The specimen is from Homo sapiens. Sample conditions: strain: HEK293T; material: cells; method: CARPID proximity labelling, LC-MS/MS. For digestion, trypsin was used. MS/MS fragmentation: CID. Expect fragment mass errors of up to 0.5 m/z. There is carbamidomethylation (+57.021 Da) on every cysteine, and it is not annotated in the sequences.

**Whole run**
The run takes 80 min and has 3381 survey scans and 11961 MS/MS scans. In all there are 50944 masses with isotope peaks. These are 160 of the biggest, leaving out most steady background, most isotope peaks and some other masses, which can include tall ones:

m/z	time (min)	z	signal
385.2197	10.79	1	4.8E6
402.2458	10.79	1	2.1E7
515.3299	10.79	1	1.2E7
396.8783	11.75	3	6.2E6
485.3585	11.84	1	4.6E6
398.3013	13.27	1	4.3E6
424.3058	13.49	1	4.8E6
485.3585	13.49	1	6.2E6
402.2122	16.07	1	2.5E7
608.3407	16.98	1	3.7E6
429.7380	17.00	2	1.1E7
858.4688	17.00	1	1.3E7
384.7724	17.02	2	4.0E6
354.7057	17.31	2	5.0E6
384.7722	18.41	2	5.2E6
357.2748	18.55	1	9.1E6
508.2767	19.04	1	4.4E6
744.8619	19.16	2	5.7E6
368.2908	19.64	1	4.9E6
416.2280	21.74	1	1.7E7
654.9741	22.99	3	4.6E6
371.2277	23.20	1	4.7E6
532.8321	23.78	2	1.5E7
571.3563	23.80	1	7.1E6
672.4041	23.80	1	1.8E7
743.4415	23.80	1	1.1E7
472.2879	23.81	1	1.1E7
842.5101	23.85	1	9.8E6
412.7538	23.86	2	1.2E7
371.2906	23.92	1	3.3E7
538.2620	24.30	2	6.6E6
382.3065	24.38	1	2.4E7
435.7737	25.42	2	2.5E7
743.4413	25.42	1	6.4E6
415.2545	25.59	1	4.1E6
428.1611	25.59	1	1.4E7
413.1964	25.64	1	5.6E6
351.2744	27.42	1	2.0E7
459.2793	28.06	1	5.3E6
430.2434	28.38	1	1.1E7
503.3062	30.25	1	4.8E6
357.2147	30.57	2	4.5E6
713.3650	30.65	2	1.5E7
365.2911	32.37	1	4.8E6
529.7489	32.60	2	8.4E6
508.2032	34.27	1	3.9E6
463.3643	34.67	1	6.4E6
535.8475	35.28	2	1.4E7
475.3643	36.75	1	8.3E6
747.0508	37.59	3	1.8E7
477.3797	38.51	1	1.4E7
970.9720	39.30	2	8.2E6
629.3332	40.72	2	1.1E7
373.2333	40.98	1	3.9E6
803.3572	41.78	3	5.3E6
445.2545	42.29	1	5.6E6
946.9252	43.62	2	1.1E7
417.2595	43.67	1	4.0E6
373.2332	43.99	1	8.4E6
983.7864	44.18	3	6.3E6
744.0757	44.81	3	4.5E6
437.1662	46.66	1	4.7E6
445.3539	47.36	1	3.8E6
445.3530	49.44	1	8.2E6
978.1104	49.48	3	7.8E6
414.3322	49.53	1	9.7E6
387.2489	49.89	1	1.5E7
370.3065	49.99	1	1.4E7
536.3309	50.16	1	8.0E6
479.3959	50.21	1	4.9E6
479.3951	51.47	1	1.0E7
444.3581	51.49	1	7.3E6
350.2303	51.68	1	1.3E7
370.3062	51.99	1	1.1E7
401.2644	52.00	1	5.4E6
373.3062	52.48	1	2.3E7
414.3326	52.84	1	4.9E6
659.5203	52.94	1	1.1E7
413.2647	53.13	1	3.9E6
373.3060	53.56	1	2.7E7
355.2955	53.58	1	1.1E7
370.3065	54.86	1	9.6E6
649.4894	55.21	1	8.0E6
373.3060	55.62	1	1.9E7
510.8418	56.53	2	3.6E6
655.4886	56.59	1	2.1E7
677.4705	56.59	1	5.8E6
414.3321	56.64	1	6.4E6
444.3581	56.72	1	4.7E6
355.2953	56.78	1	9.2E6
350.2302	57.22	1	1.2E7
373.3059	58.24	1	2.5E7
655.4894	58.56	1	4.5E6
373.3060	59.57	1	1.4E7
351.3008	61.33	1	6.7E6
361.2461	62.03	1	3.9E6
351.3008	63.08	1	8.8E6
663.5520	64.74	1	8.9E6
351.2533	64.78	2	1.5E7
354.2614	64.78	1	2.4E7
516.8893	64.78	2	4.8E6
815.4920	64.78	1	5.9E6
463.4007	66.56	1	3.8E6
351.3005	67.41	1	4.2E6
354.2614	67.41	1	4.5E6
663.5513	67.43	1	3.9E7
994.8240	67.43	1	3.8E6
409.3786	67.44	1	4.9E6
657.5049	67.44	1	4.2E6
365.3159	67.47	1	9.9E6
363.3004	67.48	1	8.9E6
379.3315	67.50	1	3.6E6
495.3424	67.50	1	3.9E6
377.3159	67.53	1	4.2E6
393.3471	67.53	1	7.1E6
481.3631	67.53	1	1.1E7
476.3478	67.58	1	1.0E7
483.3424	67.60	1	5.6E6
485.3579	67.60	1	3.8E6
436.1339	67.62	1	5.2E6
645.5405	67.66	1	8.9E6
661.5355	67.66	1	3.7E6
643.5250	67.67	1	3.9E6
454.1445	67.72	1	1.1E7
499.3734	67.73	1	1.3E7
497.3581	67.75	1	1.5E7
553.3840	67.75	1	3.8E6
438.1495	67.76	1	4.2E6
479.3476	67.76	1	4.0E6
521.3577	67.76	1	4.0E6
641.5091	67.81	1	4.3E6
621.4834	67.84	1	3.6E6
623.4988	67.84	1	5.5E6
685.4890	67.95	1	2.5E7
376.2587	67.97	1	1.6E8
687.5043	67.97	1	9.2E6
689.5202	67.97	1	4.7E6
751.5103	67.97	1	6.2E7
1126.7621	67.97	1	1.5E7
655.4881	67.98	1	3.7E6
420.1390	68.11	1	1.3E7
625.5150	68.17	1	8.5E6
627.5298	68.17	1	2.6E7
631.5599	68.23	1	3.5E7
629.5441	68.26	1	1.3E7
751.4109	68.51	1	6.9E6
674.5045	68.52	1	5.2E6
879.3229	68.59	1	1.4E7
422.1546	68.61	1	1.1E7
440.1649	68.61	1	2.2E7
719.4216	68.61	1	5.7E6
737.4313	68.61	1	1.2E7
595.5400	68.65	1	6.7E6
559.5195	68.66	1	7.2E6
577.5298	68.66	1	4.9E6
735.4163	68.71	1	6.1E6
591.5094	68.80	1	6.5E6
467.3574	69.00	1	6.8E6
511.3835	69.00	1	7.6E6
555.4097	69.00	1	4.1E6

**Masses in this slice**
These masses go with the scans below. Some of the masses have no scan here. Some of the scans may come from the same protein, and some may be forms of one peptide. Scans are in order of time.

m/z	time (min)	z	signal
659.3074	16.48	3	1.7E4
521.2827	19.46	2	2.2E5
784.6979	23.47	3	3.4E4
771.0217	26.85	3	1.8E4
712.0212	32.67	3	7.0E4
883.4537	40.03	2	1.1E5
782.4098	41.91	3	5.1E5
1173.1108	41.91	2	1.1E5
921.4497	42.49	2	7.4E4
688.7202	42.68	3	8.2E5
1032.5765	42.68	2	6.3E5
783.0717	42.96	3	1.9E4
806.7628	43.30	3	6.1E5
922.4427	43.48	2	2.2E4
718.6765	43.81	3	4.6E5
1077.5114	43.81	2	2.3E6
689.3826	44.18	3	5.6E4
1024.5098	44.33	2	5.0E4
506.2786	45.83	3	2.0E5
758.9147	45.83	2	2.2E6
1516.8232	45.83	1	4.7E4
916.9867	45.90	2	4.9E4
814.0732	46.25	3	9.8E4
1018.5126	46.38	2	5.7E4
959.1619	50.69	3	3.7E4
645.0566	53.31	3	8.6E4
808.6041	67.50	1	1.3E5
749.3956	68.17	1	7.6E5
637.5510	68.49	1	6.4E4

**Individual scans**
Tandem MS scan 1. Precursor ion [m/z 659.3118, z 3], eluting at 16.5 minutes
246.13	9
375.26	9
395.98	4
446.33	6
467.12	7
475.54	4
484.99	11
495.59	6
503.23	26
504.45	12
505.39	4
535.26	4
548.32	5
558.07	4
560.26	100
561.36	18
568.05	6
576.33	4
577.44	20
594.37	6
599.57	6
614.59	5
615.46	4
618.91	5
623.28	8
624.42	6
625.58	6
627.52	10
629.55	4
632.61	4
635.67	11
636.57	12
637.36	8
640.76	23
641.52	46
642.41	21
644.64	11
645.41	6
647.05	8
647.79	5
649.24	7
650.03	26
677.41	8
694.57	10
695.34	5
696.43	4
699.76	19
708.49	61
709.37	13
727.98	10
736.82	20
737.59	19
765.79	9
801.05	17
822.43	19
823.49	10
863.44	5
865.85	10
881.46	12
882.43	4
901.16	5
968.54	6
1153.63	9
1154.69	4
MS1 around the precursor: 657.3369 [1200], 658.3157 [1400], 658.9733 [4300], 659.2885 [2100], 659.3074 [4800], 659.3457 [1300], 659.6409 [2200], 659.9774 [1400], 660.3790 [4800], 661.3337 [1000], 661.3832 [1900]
Best candidate: M(ox)SPLDM(ox)KDGFLAFQTSR (confidence 0.85)
Source protein: Trafficking protein particle complex subunit 1 (TRAPPC1, Q9Y5R8)
Fragment annotation: y4++ 246.13, y7+ +LAF 822.43, y11++ 635.67, y12++ +M(ox) 708.49, b5+ 560.26, b5+ 13C 561.36, y7+ 13C 823.49

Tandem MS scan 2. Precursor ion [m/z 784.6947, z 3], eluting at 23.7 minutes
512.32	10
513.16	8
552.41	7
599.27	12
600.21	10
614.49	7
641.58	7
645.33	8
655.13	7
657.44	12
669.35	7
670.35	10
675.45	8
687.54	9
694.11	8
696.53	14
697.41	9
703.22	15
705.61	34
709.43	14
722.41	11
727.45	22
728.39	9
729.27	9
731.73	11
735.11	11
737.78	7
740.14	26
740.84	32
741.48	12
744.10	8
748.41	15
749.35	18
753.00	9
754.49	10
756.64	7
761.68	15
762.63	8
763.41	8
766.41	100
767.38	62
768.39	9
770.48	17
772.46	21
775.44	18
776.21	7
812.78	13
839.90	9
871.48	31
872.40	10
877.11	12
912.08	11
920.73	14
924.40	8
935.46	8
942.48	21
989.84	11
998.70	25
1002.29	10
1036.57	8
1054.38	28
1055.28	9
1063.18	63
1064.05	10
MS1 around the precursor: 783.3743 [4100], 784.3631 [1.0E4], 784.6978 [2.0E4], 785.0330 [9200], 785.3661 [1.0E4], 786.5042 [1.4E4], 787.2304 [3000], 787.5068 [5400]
Best candidate: LLEGEDAHLSSQQ(deam)ASGQSYSSR with an M+1 precursor (confidence 0.45); alternatively LLEGEDAHLSSQ(deam)QASGQSYSSR with an M+1 precursor (confidence 0.35); alternatively LLEGEDAHLSSQ(deam)Q(deam)ASGQSYSSR (confidence 0.05)
Source protein: Keratin, type I cytoskeletal 16 (KRT16, P08779) (or a close relative)
Fragment annotation, taking the likeliest candidate: y4+ 512.32, y5+ +S 599.27, y6+ +Q 727.45, y8+ +SG 871.48, y9+ +A 942.48, y13++ 687.54, y14++ +L 744.10, y19++ 998.70, y20++ +E 1063.18, b6+ 657.44, b13++ 705.61, b14++ +A 740.84, b17++ +SGQ 877.11, b18++ +S 920.73, b19++ +Y 1002.29, y7-H2O+ 766.41, y9-H2O+ 924.40, b20-H2O++ 1036.57, y6-H2O+ or y20+++ 709.43, y7-H2O+ 13C 767.38, y8+ 13C 872.40

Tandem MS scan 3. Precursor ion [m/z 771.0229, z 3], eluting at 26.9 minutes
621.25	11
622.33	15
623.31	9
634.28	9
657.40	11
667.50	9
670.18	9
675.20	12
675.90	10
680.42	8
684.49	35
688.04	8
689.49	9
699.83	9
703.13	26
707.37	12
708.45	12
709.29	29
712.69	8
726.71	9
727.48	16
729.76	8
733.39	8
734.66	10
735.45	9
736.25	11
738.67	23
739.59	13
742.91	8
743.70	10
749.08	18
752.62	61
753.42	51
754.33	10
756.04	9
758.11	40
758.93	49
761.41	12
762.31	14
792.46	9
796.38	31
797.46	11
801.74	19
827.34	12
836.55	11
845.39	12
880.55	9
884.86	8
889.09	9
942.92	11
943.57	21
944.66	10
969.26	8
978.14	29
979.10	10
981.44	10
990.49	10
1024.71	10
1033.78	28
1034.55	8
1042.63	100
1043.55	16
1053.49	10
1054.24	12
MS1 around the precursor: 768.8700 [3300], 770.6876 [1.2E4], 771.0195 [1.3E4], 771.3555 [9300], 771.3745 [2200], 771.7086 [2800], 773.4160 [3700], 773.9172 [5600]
Best candidate: LLEGEDAHLSSSQFSSGSQ(deam)SSR with an M+1 precursor (confidence 0.70)
Source protein: Keratin, type I cytoskeletal 14 (KRT14, P02533) (or a close relative), if the peptide is right
Fragment annotation: y6+ 622.33, y7+ +S 709.29, y8+ +S 796.38, y9+ +F 943.57, y17++ 884.86, y19++ +GE 978.14, y20++ +E 1042.63, b6+ 657.40, b13++ 684.49, b14++ +F 758.11, b19++ 981.44, y8+ 13C 797.46, y9+ 13C 944.66

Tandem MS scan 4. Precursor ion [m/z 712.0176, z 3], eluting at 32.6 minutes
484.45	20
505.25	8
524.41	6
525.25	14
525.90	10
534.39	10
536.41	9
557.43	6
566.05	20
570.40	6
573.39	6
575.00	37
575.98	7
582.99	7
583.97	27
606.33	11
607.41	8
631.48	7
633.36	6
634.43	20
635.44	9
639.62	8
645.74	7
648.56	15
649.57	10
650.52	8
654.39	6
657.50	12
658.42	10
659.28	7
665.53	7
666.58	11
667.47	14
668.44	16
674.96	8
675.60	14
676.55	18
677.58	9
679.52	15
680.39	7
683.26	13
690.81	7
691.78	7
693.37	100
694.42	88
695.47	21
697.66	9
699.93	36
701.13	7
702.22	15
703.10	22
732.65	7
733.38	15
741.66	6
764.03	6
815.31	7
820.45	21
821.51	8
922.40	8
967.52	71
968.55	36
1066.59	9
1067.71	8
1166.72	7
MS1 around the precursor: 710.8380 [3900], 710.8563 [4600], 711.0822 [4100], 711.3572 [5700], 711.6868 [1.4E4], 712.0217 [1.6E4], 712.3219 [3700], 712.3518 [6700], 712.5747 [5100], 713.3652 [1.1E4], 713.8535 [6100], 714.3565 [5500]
Best candidate: VHTVVASNN(deam)GSVFSVEVDGSK with an M+1 precursor (confidence 0.55); alternatively VHTVVASN(deam)N(deam)GSVFSVEVDGSK (confidence 0.20); alternatively VHTVVASN(deam)NGSVFSVEVDGSK with an M+1 precursor (confidence 0.05)
Source protein: Propionyl-CoA carboxylase alpha chain, mitochondrial (PCCA, P05165), if the peptide is right
Fragment annotation, taking the likeliest candidate: y5+ 505.25, y6+ +E 634.43, y7+ +V 733.38, y8+ +S 820.45, y9+ +F 967.52, y9++ 484.45, y10+ +V 1066.59, y15++ 764.03, b5+ 536.41, b12+ 1166.72, b12++ 583.97, b13++ +F 657.50, y13-H2O++ 654.39, b12-H2O++ 575.00, b13-H2O++ 648.56, y6+ 13C 635.44, y8+ 13C 821.51, y9+ 13C 968.55

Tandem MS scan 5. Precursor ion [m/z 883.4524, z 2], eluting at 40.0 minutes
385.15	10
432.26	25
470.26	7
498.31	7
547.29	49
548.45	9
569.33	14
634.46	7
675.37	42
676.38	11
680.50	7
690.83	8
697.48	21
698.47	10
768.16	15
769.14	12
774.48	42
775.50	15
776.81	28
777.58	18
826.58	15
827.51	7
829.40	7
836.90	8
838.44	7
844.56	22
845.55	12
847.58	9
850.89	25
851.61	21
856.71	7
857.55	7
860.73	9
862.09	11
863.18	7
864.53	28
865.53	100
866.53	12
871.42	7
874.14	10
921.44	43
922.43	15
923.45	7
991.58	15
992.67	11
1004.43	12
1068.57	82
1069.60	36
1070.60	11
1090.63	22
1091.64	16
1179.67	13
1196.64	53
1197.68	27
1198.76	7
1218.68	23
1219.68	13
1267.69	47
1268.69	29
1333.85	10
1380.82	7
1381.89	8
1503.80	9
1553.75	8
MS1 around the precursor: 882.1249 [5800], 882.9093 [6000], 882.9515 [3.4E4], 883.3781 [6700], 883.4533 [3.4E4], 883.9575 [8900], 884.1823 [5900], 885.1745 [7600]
Best candidate: IVGDLAQFM(ox)VQN(deam)GLSR with an M+1 precursor (confidence 0.90)
Source protein: Pyruvate carboxylase, mitochondrial (PC, P11498)
Fragment annotation: y4+ 432.26, y5+ +N(deam) 547.29, y6+ +Q 675.37, y7+ +V 774.48, y8+ +M(ox) 921.44, y9+ +F 1068.57, y10+ +Q 1196.64, y11+ +A 1267.69, y11++ 634.46, y12+ +L 1380.82, y12++ 690.83, b4+ 385.15, b5+ +L 498.31, b6+ +A 569.33, b7+ +Q 697.48, b8+ +F 844.56, b9+ +M(ox) 991.58, b10+ +V 1090.63, b11+ +Q 1218.68, b12+ +N(deam) 1333.85, b14+ +GL 1503.80, y10-NH3+ 1179.67, b7-NH3+ 680.50, a5+ 470.26, y15++ or b8-H2O+ 826.58, precursor-H2O++ 874.14, y5+ 13C 548.45, y6+ 13C 676.38, b7+ 13C 698.47, y7+ 13C 775.50, b8+ 13C 845.55, y8+ 13C 922.43, b9+ 13C 992.67, y9+ 13C 1069.60, b10+ 13C 1091.64, y10+ 13C 1197.68, b11+ 13C 1219.68, y11+ 13C 1268.69

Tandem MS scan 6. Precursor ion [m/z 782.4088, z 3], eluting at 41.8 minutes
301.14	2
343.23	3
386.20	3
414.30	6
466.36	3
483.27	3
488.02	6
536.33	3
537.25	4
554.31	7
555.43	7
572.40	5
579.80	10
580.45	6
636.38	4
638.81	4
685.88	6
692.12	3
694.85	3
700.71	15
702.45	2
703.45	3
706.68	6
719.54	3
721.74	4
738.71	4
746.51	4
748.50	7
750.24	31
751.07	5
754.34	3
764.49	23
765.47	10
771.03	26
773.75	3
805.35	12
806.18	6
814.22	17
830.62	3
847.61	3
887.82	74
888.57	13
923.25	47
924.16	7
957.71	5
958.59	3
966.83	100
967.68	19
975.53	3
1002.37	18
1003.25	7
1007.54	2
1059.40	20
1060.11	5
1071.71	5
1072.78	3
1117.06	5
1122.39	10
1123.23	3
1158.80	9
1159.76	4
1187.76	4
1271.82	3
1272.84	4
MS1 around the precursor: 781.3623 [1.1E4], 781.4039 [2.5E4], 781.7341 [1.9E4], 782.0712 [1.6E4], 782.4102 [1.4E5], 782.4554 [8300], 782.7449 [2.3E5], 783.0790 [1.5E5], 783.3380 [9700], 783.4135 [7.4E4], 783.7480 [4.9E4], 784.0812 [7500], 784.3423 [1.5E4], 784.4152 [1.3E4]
Best candidate: LDNASAFQGAVISPHYDSLLVK (confidence 0.99)
Source protein: Pyruvate carboxylase, mitochondrial (PC, P11498)
Fragment annotation: y9+ 1071.71, y10+ +S 1158.80, y10++ 579.80, y11+ +I 1271.82, y11++ 636.38, y12++ +V 685.88, y14++ +GA 750.24, y15++ +Q 814.22, y16++ +F 887.82, y17++ +A 923.25, y18++ +S 966.83, y19++ +A 1002.37, y20++ +N 1059.40, b3+ +LDN 343.23, b4+ +A 414.30, b6+ +SA 572.40, b10+ 975.53, b12+ +VI 1187.76, b5-H2O+ 483.27, b6-H2O+ 554.31, y15-H2O++ or y15-NH3++ 805.35, y9+ 13C 1072.78, y10+ 13C 1159.76

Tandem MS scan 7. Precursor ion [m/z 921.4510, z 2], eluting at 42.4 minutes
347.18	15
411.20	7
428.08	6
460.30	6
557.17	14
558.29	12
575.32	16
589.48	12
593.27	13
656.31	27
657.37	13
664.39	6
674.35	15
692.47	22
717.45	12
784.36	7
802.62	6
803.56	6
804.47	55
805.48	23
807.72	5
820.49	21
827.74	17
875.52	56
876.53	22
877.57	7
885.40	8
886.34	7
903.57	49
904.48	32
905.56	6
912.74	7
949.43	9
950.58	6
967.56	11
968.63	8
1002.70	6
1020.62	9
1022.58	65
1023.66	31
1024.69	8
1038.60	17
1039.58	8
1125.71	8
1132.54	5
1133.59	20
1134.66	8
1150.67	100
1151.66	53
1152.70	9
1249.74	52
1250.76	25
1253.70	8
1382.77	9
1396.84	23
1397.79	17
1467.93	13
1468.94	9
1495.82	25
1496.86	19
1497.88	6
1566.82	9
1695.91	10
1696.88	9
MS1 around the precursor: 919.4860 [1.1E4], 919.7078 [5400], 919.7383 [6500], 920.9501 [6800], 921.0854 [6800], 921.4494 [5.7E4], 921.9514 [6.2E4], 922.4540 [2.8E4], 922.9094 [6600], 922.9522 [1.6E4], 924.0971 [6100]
Best candidate: STGEAFVQFASQEIAEK (confidence 0.99)
Source protein: Heterogeneous nuclear ribonucleoprotein H (HNRNPH1, P31943) (or a close relative)
Fragment annotation: y4+ 460.30, y5+ +E 589.48, y6+ +Q 717.45, y7+ +S 804.47, y8+ +A 875.52, y9+ +F 1022.58, y10+ +Q 1150.67, y11+ +V 1249.74, y12+ +F 1396.84, y13+ +A 1467.93, y15++ +GE 827.74, b6+ 593.27, b7+ +V 692.47, b8+ +Q 820.49, b9+ +F 967.56, b10+ +A 1038.60, b11+ +S 1125.71, b12+ +Q 1253.70, b13+ +E 1382.77, b14+ +I 1495.82, b15+ +A 1566.82, b16+ +E 1695.91, y10-H2O+ 1132.54, y10-NH3+ 1133.59, b6-H2O+ 575.32, b7-H2O+ 674.35, b9-H2O+ 949.43, b10-H2O+ 1020.62, a7+ 664.39, y3+ or a4+ 347.18, precursor-H2O++ 912.74, y7+ 13C 805.48, y8+ 13C 876.53, y9+ 13C 1023.66, b10+ 13C 1039.58, y10-NH3+ 13C 1134.66, y10+ 13C 1151.66, y11+ 13C 1250.76, y12+ 13C 1397.79, y13+ 13C 1468.94, b14+ 13C 1496.86, b16+ 13C 1696.88

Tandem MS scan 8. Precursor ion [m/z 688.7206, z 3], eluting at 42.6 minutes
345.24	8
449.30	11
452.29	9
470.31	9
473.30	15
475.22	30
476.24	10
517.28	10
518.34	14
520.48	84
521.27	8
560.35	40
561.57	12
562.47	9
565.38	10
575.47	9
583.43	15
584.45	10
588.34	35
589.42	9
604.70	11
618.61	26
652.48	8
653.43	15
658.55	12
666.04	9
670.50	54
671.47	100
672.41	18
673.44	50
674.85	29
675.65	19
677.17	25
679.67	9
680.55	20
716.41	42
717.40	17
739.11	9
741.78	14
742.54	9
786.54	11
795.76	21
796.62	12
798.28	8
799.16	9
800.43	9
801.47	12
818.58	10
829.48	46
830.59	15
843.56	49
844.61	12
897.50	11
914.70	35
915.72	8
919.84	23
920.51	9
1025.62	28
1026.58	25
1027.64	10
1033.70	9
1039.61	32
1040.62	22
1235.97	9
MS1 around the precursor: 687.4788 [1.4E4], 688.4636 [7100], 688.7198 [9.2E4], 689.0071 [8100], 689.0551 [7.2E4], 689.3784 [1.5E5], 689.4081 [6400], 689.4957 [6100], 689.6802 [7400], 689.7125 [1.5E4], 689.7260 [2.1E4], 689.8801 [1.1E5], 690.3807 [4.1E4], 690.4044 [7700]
Best candidate: IIAATIENAQPILQIDNAR (confidence 0.99)
Source protein: Keratin, type I cytoskeletal 16 (KRT16, P08779) (or a close relative)
Fragment annotation: y4+ 475.22, y5+ +I 588.34, y6+ +Q 716.41, y7+ +L 829.48, y9+ +PI 1039.61, y9++ 520.48, y12++ +NAQ 677.17, y14++ +IE 798.28, y17++ +AAT 919.84, b5+ 470.31, b6+ +I 583.43, b9+ +ENA 897.50, b9++ 449.30, b10+ +Q 1025.62, b12++ +PI 618.61, b13++ +L 674.85, b14++ +Q 739.11, b15++ +I 795.76, b5-H2O+ 452.29, b6-H2O+ 565.38, b13-H2O++ 666.04, b15-H2O++ 786.54, y4+ 13C 476.24, y5+ 13C 589.42, y6+ 13C 717.40, y7+ 13C 830.59, y9+ 13C 1040.62

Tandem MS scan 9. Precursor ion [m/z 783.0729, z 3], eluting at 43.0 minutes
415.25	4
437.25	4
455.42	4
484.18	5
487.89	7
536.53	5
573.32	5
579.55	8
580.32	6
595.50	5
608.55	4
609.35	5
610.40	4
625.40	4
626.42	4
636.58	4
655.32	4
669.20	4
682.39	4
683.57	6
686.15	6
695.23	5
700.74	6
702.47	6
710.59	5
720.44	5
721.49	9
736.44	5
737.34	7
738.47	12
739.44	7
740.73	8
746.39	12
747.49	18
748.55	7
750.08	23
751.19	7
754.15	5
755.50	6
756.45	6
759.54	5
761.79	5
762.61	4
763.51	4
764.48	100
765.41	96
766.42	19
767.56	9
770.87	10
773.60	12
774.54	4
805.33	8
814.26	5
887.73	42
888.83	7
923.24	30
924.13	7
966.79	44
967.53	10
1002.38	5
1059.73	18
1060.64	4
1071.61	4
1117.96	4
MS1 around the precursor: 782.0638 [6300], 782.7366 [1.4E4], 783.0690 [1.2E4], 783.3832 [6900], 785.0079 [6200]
Best candidate: LDN(deam)ASAFQGAVISPHYDSLLVK with an M+1 precursor (confidence 0.85)
Source protein: Pyruvate carboxylase, mitochondrial (PC, P11498)
Fragment annotation: y9+ 1071.61, y13++ 721.49, y14++ +G 750.08, y16++ +FQ 887.73, y17++ +A 923.24, y18++ +S 966.79, y20++ +N(deam)A 1059.73, b4+ 415.25, b6+ +SA 573.32, b7+ +F 720.44, b15++ 755.50, b5-H2O+ 484.18, b15-H2O++ 746.39, y15-H2O++ or y15-NH3++ 805.33

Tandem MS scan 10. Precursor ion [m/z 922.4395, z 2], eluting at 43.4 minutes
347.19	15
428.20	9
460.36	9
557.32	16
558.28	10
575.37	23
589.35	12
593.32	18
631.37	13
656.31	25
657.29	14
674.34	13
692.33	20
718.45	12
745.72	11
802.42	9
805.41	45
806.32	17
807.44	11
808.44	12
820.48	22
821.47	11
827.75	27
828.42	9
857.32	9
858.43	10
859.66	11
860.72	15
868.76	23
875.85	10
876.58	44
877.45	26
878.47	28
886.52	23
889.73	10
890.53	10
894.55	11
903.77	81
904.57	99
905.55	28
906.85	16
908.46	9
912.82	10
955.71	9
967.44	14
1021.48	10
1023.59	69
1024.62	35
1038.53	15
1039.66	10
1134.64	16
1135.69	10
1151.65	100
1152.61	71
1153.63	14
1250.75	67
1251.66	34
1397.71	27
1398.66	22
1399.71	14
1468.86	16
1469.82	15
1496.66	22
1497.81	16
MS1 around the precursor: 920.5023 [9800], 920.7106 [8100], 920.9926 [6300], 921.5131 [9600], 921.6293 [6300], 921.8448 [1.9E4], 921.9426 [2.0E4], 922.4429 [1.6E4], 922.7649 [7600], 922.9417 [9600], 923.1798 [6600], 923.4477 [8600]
Best candidate: STGEAFVQFASQ(deam)EIAEK with an M+1 precursor (confidence 0.90)
Source protein: Heterogeneous nuclear ribonucleoprotein H (HNRNPH1, P31943) (or a close relative)
Fragment annotation: y4+ 460.36, y5+ +E 589.35, y6+ +Q(deam) 718.45, y7+ +S 805.41, y8+ +A 876.58, y9+ +F 1023.59, y10+ +Q 1151.65, y11+ +V 1250.75, y12+ +F 1397.71, y13+ +A 1468.86, y16++ +TGE 878.47, b6+ 593.32, b7+ +V 692.33, b8+ +Q 820.48, b9+ +F 967.44, b10+ +A 1038.53, b14+ 1496.66, y8-H2O+ 858.43, y10-NH3+ 1134.64, b5-H2O+ 428.20, b6-H2O+ 575.37, b7-H2O+ 674.34, b8-H2O+ 802.42, b10-NH3+ 1021.48, y3+ or a4+ 347.19, precursor-H2O++ 912.82, y7+ 13C 806.32, b8+ 13C 821.47, y8+ 13C 877.45, y9+ 13C 1024.62, b10+ 13C 1039.66, y10-NH3+ 13C 1135.69, y10+ 13C 1152.61, y11+ 13C 1251.66, y12+ 13C 1398.66, y13+ 13C 1469.82, b14+ 13C 1497.81

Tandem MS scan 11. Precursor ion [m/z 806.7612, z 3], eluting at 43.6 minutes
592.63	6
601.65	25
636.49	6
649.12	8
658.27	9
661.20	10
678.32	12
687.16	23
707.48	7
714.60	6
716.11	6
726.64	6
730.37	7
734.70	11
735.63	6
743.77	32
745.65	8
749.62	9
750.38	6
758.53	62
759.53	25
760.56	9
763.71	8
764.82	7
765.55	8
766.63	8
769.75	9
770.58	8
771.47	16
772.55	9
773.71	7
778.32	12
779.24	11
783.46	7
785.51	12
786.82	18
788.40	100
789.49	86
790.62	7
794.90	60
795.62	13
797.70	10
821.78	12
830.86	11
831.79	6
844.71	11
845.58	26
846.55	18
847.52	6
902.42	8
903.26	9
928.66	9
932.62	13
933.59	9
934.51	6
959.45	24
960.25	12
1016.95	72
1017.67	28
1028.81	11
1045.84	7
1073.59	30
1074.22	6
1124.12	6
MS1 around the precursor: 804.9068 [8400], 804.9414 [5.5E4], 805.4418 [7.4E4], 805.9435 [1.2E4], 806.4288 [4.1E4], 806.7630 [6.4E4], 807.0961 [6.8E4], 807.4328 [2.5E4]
Best candidate: no confident match

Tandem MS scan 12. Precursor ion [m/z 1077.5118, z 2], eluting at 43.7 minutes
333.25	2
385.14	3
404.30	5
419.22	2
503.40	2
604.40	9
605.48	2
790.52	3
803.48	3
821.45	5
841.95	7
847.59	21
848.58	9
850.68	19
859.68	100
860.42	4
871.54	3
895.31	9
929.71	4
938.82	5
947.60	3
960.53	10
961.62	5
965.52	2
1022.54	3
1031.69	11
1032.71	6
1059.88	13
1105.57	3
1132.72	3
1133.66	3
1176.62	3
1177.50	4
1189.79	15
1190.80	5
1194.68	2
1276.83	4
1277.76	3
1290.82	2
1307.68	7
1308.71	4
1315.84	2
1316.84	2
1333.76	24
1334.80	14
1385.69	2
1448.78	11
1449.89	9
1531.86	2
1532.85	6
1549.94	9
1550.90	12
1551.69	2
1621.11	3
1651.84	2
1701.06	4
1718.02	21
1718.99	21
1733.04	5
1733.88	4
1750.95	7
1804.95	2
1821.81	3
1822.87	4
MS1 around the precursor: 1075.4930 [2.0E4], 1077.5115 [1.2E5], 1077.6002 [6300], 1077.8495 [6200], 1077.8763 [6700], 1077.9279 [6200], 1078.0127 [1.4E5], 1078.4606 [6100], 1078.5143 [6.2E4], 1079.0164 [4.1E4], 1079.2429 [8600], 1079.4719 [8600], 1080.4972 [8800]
Best candidate: YDSAPATDGSGTALGWTVAWK (confidence 0.99)
Source protein: Streptavidin (P22629, Streptomyces avidinii), a common contaminant
Fragment annotation: y2+ +WK 333.25, y3+ +A 404.30, y4+ +V 503.40, y5+ +T 604.40, y6+ +W 790.52, y7+ +G 847.59, y8+ +L 960.53, y9+ +A 1031.69, y10+ +T 1132.72, y11+ +G 1189.79, y12+ +S 1276.83, y13+ +G 1333.76, y14+ +D 1448.78, y15+ +T 1549.94, y17+ +PA 1718.02, y17++ 859.68, y18++ +A 895.31, y19++ +S 938.82, b8+ 821.45, b10+ +GS 965.52, b11+ +G 1022.54, b13+ +TA 1194.68, b14+ +L 1307.68, b16+ +GW 1550.90, b17+ +T 1651.84, b18+ +V 1750.95, b19+ +A 1821.81, y13-H2O+ 1315.84, y15-H2O+ 1531.86, y17-H2O++ 850.68, b4-H2O+ 419.22, b8-H2O+ 803.48, b9-H2O+ 860.42, b10-H2O+ 947.60, b12-H2O+ 1105.57, b13-H2O+ 1176.62, b18-H2O+ 1733.04, b19-NH3+ 1804.95, y7+ 13C 848.58, y8+ 13C 961.62, y9+ 13C 1032.71, y11+ 13C 1190.80, y12+ 13C 1277.76, b14+ 13C 1308.71, y13+ 13C 1334.80, y14+ 13C 1449.89, y17+ 13C 1718.99

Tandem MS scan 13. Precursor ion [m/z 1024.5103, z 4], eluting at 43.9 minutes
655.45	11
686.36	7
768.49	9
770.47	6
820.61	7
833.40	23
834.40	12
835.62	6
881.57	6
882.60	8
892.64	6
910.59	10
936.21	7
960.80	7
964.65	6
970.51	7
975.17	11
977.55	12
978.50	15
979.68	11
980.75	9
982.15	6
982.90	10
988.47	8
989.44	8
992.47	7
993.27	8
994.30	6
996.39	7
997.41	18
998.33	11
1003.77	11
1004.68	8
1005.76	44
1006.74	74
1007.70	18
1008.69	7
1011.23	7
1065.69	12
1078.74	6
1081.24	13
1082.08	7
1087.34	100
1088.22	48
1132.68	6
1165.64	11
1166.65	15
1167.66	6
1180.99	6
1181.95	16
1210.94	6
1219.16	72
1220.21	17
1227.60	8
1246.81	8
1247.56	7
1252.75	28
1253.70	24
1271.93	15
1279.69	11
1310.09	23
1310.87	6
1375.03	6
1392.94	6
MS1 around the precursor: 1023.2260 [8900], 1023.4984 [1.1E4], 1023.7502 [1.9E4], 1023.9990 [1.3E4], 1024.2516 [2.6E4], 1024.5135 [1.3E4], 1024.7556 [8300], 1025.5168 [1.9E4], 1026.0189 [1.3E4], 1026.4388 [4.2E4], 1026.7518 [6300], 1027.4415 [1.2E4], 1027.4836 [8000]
Best candidate: not identified

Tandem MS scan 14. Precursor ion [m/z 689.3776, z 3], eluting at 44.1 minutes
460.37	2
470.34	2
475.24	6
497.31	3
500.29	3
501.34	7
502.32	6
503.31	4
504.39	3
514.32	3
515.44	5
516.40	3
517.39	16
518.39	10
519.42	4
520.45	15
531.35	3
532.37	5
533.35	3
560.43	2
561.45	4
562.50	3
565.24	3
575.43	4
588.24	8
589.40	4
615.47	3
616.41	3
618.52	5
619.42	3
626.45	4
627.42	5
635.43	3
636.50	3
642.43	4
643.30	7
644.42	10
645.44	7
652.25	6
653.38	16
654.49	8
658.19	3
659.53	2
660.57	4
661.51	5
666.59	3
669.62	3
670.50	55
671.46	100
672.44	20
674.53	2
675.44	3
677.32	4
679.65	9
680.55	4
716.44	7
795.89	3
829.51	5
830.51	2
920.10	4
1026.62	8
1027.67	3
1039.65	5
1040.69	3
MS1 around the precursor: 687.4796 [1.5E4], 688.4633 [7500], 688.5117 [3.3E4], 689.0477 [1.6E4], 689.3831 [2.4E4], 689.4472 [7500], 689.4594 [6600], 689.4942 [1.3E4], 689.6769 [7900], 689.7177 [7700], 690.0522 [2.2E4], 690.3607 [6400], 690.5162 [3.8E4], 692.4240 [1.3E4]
Best candidate: IIAATIEN(deam)AQPILQIDNAR with an M+1 precursor (confidence 0.60); alternatively IIAATIENAQ(deam)PILQIDNAR with an M+1 precursor (confidence 0.15)
Source protein: Keratin, type I cytoskeletal 16 (KRT16, P08779) (or a close relative), if the peptide is right
Fragment annotation, taking the likeliest candidate: y4+ 475.24, y6+ +QI 716.44, y7+ +L 829.51, y9+ +PI 1039.65, y9++ 520.45, b5+ 470.34, b10+ 1026.62, y7+ 13C 830.51, b10+ 13C 1027.67, y9+ 13C 1040.69

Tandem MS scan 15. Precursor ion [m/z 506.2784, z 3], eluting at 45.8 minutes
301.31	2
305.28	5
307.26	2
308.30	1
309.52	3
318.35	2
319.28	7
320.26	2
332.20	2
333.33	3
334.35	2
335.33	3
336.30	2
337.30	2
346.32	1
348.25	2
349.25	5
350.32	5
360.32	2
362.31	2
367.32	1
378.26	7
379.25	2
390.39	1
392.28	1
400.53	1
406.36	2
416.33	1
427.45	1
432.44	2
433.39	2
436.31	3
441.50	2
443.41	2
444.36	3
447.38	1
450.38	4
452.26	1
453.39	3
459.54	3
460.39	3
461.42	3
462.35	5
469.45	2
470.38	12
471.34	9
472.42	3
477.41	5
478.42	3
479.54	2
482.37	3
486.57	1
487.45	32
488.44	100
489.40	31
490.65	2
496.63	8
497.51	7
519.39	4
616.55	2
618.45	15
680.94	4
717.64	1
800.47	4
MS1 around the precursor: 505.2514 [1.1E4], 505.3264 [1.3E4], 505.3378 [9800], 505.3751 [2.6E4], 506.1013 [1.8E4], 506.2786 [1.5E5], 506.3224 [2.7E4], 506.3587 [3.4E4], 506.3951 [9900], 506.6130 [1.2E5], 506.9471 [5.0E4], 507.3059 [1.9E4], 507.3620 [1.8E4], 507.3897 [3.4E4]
Best candidate: GVETIANDVVSLATK (confidence 0.90)
Source protein: Dihydrolipoyllysine-residue acetyltransferase component of pyruvate dehydrogenase complex, mitochondrial (DLAT, P10515)
Fragment annotation: y3+ +ATK 319.28, y4+ +L 432.44, y5+ +S 519.39, y6+ +V 618.45, y13++ 680.94, b8+ 800.47, b5-H2O+ 482.37

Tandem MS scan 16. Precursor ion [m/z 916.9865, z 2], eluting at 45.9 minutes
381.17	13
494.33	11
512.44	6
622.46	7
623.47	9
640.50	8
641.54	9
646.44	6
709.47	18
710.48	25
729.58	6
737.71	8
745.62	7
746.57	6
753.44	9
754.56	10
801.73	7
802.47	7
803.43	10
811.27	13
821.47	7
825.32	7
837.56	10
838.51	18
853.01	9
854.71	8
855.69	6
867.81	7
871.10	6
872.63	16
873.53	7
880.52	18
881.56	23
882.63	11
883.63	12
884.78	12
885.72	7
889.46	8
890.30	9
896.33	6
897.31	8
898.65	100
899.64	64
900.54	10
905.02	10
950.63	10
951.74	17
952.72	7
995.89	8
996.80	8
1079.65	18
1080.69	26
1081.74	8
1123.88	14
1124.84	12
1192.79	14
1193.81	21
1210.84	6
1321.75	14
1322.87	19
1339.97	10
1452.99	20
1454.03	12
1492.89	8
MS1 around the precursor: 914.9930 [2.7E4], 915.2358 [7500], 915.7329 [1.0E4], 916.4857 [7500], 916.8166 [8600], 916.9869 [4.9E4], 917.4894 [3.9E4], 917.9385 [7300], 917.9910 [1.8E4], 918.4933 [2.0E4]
Best candidate: VLQGLEIELQSQ(deam)LSM(ox)K (confidence 0.75); alternatively VLQGLEIELQ(deam)SQLSM(ox)K (confidence 0.15); alternatively VLQ(deam)GLEIELQSQLSM(ox)K (confidence 0.05)
Source protein: Keratin, type I cytoskeletal 16 (KRT16, P08779) (or a close relative)
Fragment annotation, taking the likeliest candidate: y4+ 494.33, y6+ +SQ(deam) 710.48, y7+ +Q 838.51, y8+ +L 951.74, y9+ +E 1080.69, y10+ +I 1193.81, y13+ +GLE 1492.89, y14++ +Q 811.27, y15++ +L 867.81, b6+ 640.50, b10+ 1123.88, b11+ +S 1210.84, b12+ +Q(deam) 1339.97, b13+ +L 1452.99, y7-NH3+ 821.47, b6-H2O+ 622.46, b11-H2O+ 1192.79, y5+ or b6-NH3+ 623.47, y11+ or b12-NH3+ 1322.87, y8+ 13C 952.72, y9+ 13C 1081.74, b10+ 13C 1124.84, b13+ 13C 1454.03

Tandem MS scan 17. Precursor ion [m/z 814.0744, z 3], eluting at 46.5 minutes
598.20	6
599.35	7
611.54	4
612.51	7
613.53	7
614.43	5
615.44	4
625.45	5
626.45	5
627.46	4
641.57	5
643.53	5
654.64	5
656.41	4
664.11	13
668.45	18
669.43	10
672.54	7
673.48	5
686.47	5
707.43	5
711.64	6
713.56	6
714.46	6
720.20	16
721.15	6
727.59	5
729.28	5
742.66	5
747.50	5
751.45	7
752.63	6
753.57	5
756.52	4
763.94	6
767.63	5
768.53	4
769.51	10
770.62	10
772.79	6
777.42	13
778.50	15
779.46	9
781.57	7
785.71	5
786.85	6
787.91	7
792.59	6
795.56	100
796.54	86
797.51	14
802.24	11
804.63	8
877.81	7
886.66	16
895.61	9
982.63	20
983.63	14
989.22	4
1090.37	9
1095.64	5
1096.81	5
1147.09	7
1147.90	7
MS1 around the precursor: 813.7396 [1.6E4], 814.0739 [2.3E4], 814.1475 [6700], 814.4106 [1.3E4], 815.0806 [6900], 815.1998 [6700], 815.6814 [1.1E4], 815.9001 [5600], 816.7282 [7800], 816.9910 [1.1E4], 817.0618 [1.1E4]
Best candidate: LQ(deam)PHEFQGGTFTISNLGM(ox)FGIK with an M+1 precursor (confidence 0.75); alternatively LQPHEFQGGTFTISN(deam)LGM(ox)FGIK with an M+1 precursor (confidence 0.15)
Source protein: Dihydrolipoyllysine-residue acetyltransferase component of pyruvate dehydrogenase complex, mitochondrial (DLAT, P10515)
Fragment annotation, taking the likeliest candidate: y5+ 611.54, y6+ +G 668.45, y7+ +L 781.57, y8+ +N 895.61, y9+ +S 982.63, y10+ +I 1095.64, b16++ 886.66, y20-H2O++ or b20++ 1090.37, y6+ 13C 669.43, y9+ 13C 983.63

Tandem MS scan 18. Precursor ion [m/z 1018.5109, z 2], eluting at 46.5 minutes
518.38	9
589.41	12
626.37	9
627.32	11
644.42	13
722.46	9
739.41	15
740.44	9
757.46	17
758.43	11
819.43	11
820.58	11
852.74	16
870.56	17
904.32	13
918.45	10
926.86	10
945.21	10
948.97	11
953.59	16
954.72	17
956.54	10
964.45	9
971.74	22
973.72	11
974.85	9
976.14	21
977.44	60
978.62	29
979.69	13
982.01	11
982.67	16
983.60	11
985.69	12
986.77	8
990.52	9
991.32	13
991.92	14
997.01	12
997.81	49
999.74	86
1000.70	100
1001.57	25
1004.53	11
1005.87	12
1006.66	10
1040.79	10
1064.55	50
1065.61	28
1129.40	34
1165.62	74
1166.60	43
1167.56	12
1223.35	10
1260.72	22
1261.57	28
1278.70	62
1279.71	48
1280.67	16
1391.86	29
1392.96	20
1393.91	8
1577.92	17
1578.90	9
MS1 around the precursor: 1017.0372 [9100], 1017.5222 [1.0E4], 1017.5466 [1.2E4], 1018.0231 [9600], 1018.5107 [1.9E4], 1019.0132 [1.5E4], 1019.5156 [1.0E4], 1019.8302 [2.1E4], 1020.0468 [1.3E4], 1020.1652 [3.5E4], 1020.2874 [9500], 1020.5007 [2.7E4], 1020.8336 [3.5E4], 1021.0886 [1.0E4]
Best candidate: IN(deam)TQWLLTSGTTEANAWK with an M+1 precursor (confidence 0.90)
Source protein: Streptavidin (P22629, Streptomyces avidinii), a common contaminant
Fragment annotation: y4+ 518.38, y5+ +A 589.41, y7+ +TE 819.43, y9+ +GT 977.44, y10+ +S 1064.55, y11+ +T 1165.62, y12+ +L 1278.70, y13+ +L 1391.86, y14+ +W 1577.92, y16++ +TQ 904.32, b5+ 644.42, b6+ +L 757.46, b7+ +L 870.56, y12-H2O+ 1260.72, b5-H2O+ 626.37, b5-NH3+ 627.32, b6-H2O+ 739.41, b8-H2O+ 953.59, y9+ 13C 978.62, y10+ 13C 1065.61, y11+ 13C 1166.60, y12+ 13C 1279.71, y13+ 13C 1392.96, y14+ 13C 1578.90

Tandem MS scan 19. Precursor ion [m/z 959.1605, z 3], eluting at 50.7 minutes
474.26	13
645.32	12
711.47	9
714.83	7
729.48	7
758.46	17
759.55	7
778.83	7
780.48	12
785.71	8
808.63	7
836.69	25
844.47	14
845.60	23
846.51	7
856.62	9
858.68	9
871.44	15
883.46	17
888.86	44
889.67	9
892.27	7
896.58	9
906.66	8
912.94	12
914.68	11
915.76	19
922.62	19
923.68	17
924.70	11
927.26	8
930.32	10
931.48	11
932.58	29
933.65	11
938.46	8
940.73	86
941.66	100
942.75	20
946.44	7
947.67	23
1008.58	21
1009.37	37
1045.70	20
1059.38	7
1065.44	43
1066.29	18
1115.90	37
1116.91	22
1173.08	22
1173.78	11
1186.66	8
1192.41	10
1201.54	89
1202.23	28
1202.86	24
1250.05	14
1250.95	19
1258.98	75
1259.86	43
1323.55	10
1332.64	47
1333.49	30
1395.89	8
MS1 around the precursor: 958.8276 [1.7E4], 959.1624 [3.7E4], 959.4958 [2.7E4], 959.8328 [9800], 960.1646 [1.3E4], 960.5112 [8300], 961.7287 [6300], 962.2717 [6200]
Best candidate: WVPFAAVAAANCVN(deam)IPM(ox)MRQQELIK with an M+1 precursor (confidence 0.15); alternatively WVPFAAVAAANCVNIPM(ox)MRQQELIK with an M+2 precursor (confidence 0.15); alternatively WVPFAAVAAANCVNIPMM(ox)RQQELIK with an M+2 precursor (confidence 0.05); alternatively WVPFAAVAAAN(deam)CVNIPM(ox)MRQQELIK with an M+1 precursor (confidence 0.05)
Source protein: Sideroflexin-2 (SFXN2, Q96NB2), if the peptide is right
Fragment annotation, taking the likeliest candidate: y6+ 758.46, y7+ +R 914.68, y8+ +M 1045.70, y9+ +M(ox) 1192.41, y10++ +P 645.32, y14++ 888.86, y15++ +N 946.44, y21++ 1173.08, b17++ 915.76, b19++ +MR 1059.38, y7-H2O+ 896.58, b17-H2O++ 906.66

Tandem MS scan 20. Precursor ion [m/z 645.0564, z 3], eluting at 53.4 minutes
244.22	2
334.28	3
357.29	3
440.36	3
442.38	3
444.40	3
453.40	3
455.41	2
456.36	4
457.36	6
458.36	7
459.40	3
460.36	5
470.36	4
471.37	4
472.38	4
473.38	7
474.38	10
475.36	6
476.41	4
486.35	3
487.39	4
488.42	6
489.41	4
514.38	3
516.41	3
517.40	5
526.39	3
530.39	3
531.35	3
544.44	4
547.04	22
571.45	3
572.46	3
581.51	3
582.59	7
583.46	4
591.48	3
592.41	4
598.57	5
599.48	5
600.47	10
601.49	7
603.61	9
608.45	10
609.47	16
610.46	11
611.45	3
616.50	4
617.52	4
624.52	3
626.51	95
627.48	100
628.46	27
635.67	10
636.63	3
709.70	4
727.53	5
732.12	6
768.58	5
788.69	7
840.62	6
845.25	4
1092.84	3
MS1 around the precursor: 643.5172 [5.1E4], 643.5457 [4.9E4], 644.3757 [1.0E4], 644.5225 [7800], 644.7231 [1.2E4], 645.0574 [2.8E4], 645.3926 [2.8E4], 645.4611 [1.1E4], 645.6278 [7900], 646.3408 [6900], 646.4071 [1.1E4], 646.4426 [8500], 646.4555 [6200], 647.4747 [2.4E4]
Best candidate: VTIAQ(deam)GGVLPNIQAVLLPK with an M+1 precursor (confidence 0.65)
Source protein: Histone H2AX (H2AX, P16104) (or a close relative), if the peptide is right
Fragment annotation: y2+ +PK 244.22, y4+ +LL 470.36, y7+ +QAV 768.58, y10+ +PNI 1092.84, y10++ 547.04, y11++ +L 603.61, b5+ 514.38, b6+ +G 571.45, b8+ +GV 727.53, b9+ +L 840.62, a7+ 600.47

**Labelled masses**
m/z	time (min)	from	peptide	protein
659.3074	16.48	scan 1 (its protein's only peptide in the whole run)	M(ox)SPLDM(ox)KDGFLAFQTSR	TRAPPC1 (rests on one peptide)
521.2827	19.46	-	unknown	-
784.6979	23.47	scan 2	LLEGEDAHLSSQQ(deam)ASGQSYSSR with an M+1 precursor (uncertain)	KRT16 (or a close relative)
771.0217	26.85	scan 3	LLEGEDAHLSSSQFSSGSQ(deam)SSR with an M+1 precursor (uncertain)	KRT14 (or a close relative), if the peptide is right
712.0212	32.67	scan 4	VHTVVASNN(deam)GSVFSVEVDGSK with an M+1 precursor (uncertain)	PCCA, if the peptide is right
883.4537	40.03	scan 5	IVGDLAQFM(ox)VQN(deam)GLSR with an M+1 precursor	PC
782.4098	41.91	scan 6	LDNASAFQGAVISPHYDSLLVK	PC
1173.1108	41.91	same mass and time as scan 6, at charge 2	LDNASAFQGAVISPHYDSLLVK	PC
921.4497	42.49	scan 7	STGEAFVQFASQEIAEK	HNRNPH1 (or a close relative)
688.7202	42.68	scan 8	IIAATIENAQPILQIDNAR	KRT16 (or a close relative)
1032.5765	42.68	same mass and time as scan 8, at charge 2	IIAATIENAQPILQIDNAR	KRT16 (or a close relative)
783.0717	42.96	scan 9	LDN(deam)ASAFQGAVISPHYDSLLVK with an M+1 precursor	PC
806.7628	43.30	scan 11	unknown	-
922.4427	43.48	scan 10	STGEAFVQFASQ(deam)EIAEK with an M+1 precursor	HNRNPH1 (or a close relative)
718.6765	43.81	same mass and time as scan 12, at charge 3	YDSAPATDGSGTALGWTVAWK	Streptavidin (P22629) of Streptomyces avidinii, a contaminant
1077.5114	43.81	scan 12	YDSAPATDGSGTALGWTVAWK	Streptavidin (P22629) of Streptomyces avidinii, a contaminant
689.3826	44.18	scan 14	IIAATIEN(deam)AQPILQIDNAR with an M+1 precursor (uncertain)	KRT16 (or a close relative), if the peptide is right
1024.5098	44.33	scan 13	unknown	-
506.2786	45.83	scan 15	GVETIANDVVSLATK	DLAT
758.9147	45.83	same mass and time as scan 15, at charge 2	GVETIANDVVSLATK	DLAT
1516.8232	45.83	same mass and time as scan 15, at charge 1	GVETIANDVVSLATK	DLAT
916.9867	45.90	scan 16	VLQGLEIELQSQ(deam)LSM(ox)K (site uncertain)	KRT16 (or a close relative)
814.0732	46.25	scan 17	LQ(deam)PHEFQGGTFTISNLGM(ox)FGIK with an M+1 precursor (uncertain)	DLAT
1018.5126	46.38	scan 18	IN(deam)TQWLLTSGTTEANAWK with an M+1 precursor	Streptavidin (P22629) of Streptomyces avidinii, a contaminant
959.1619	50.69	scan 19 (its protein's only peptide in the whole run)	WVPFAAVAAANCVN(deam)IPM(ox)MRQQELIK with an M+1 precursor (only a guess)	SFXN2, if the peptide is right (rests on one peptide)
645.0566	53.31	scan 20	VTIAQ(deam)GGVLPNIQAVLLPK with an M+1 precursor (uncertain)	H2AX (or a close relative), if the peptide is right
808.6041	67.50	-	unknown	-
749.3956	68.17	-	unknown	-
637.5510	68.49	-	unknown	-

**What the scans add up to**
- Scans 2, 8 and 16: 3 peptides of Keratin, type I cytoskeletal 16 (KRT16, P08779). These scans cover residues 178-196, 339-354 and 420-441 of its 473 residues. Scan 14 may belong here too.
- Scans 5, 6 and 9: 2 peptides of Pyruvate carboxylase, mitochondrial (PC, P11498). These scans cover residues 407-428 and 913-928 of its 1178 residues.
- Scans 12 and 18: 2 peptides of Streptavidin (P22629, Streptomyces avidinii), a common contaminant. These scans cover residues 84-104 and 128-145 of its 183 residues.
- Scans 15 and 17: 2 peptides of Dihydrolipoyllysine-residue acetyltransferase component of pyruvate dehydrogenase complex, mitochondrial (DLAT, P10515). These scans cover residues 533-547 and 553-574 of its 647 residues.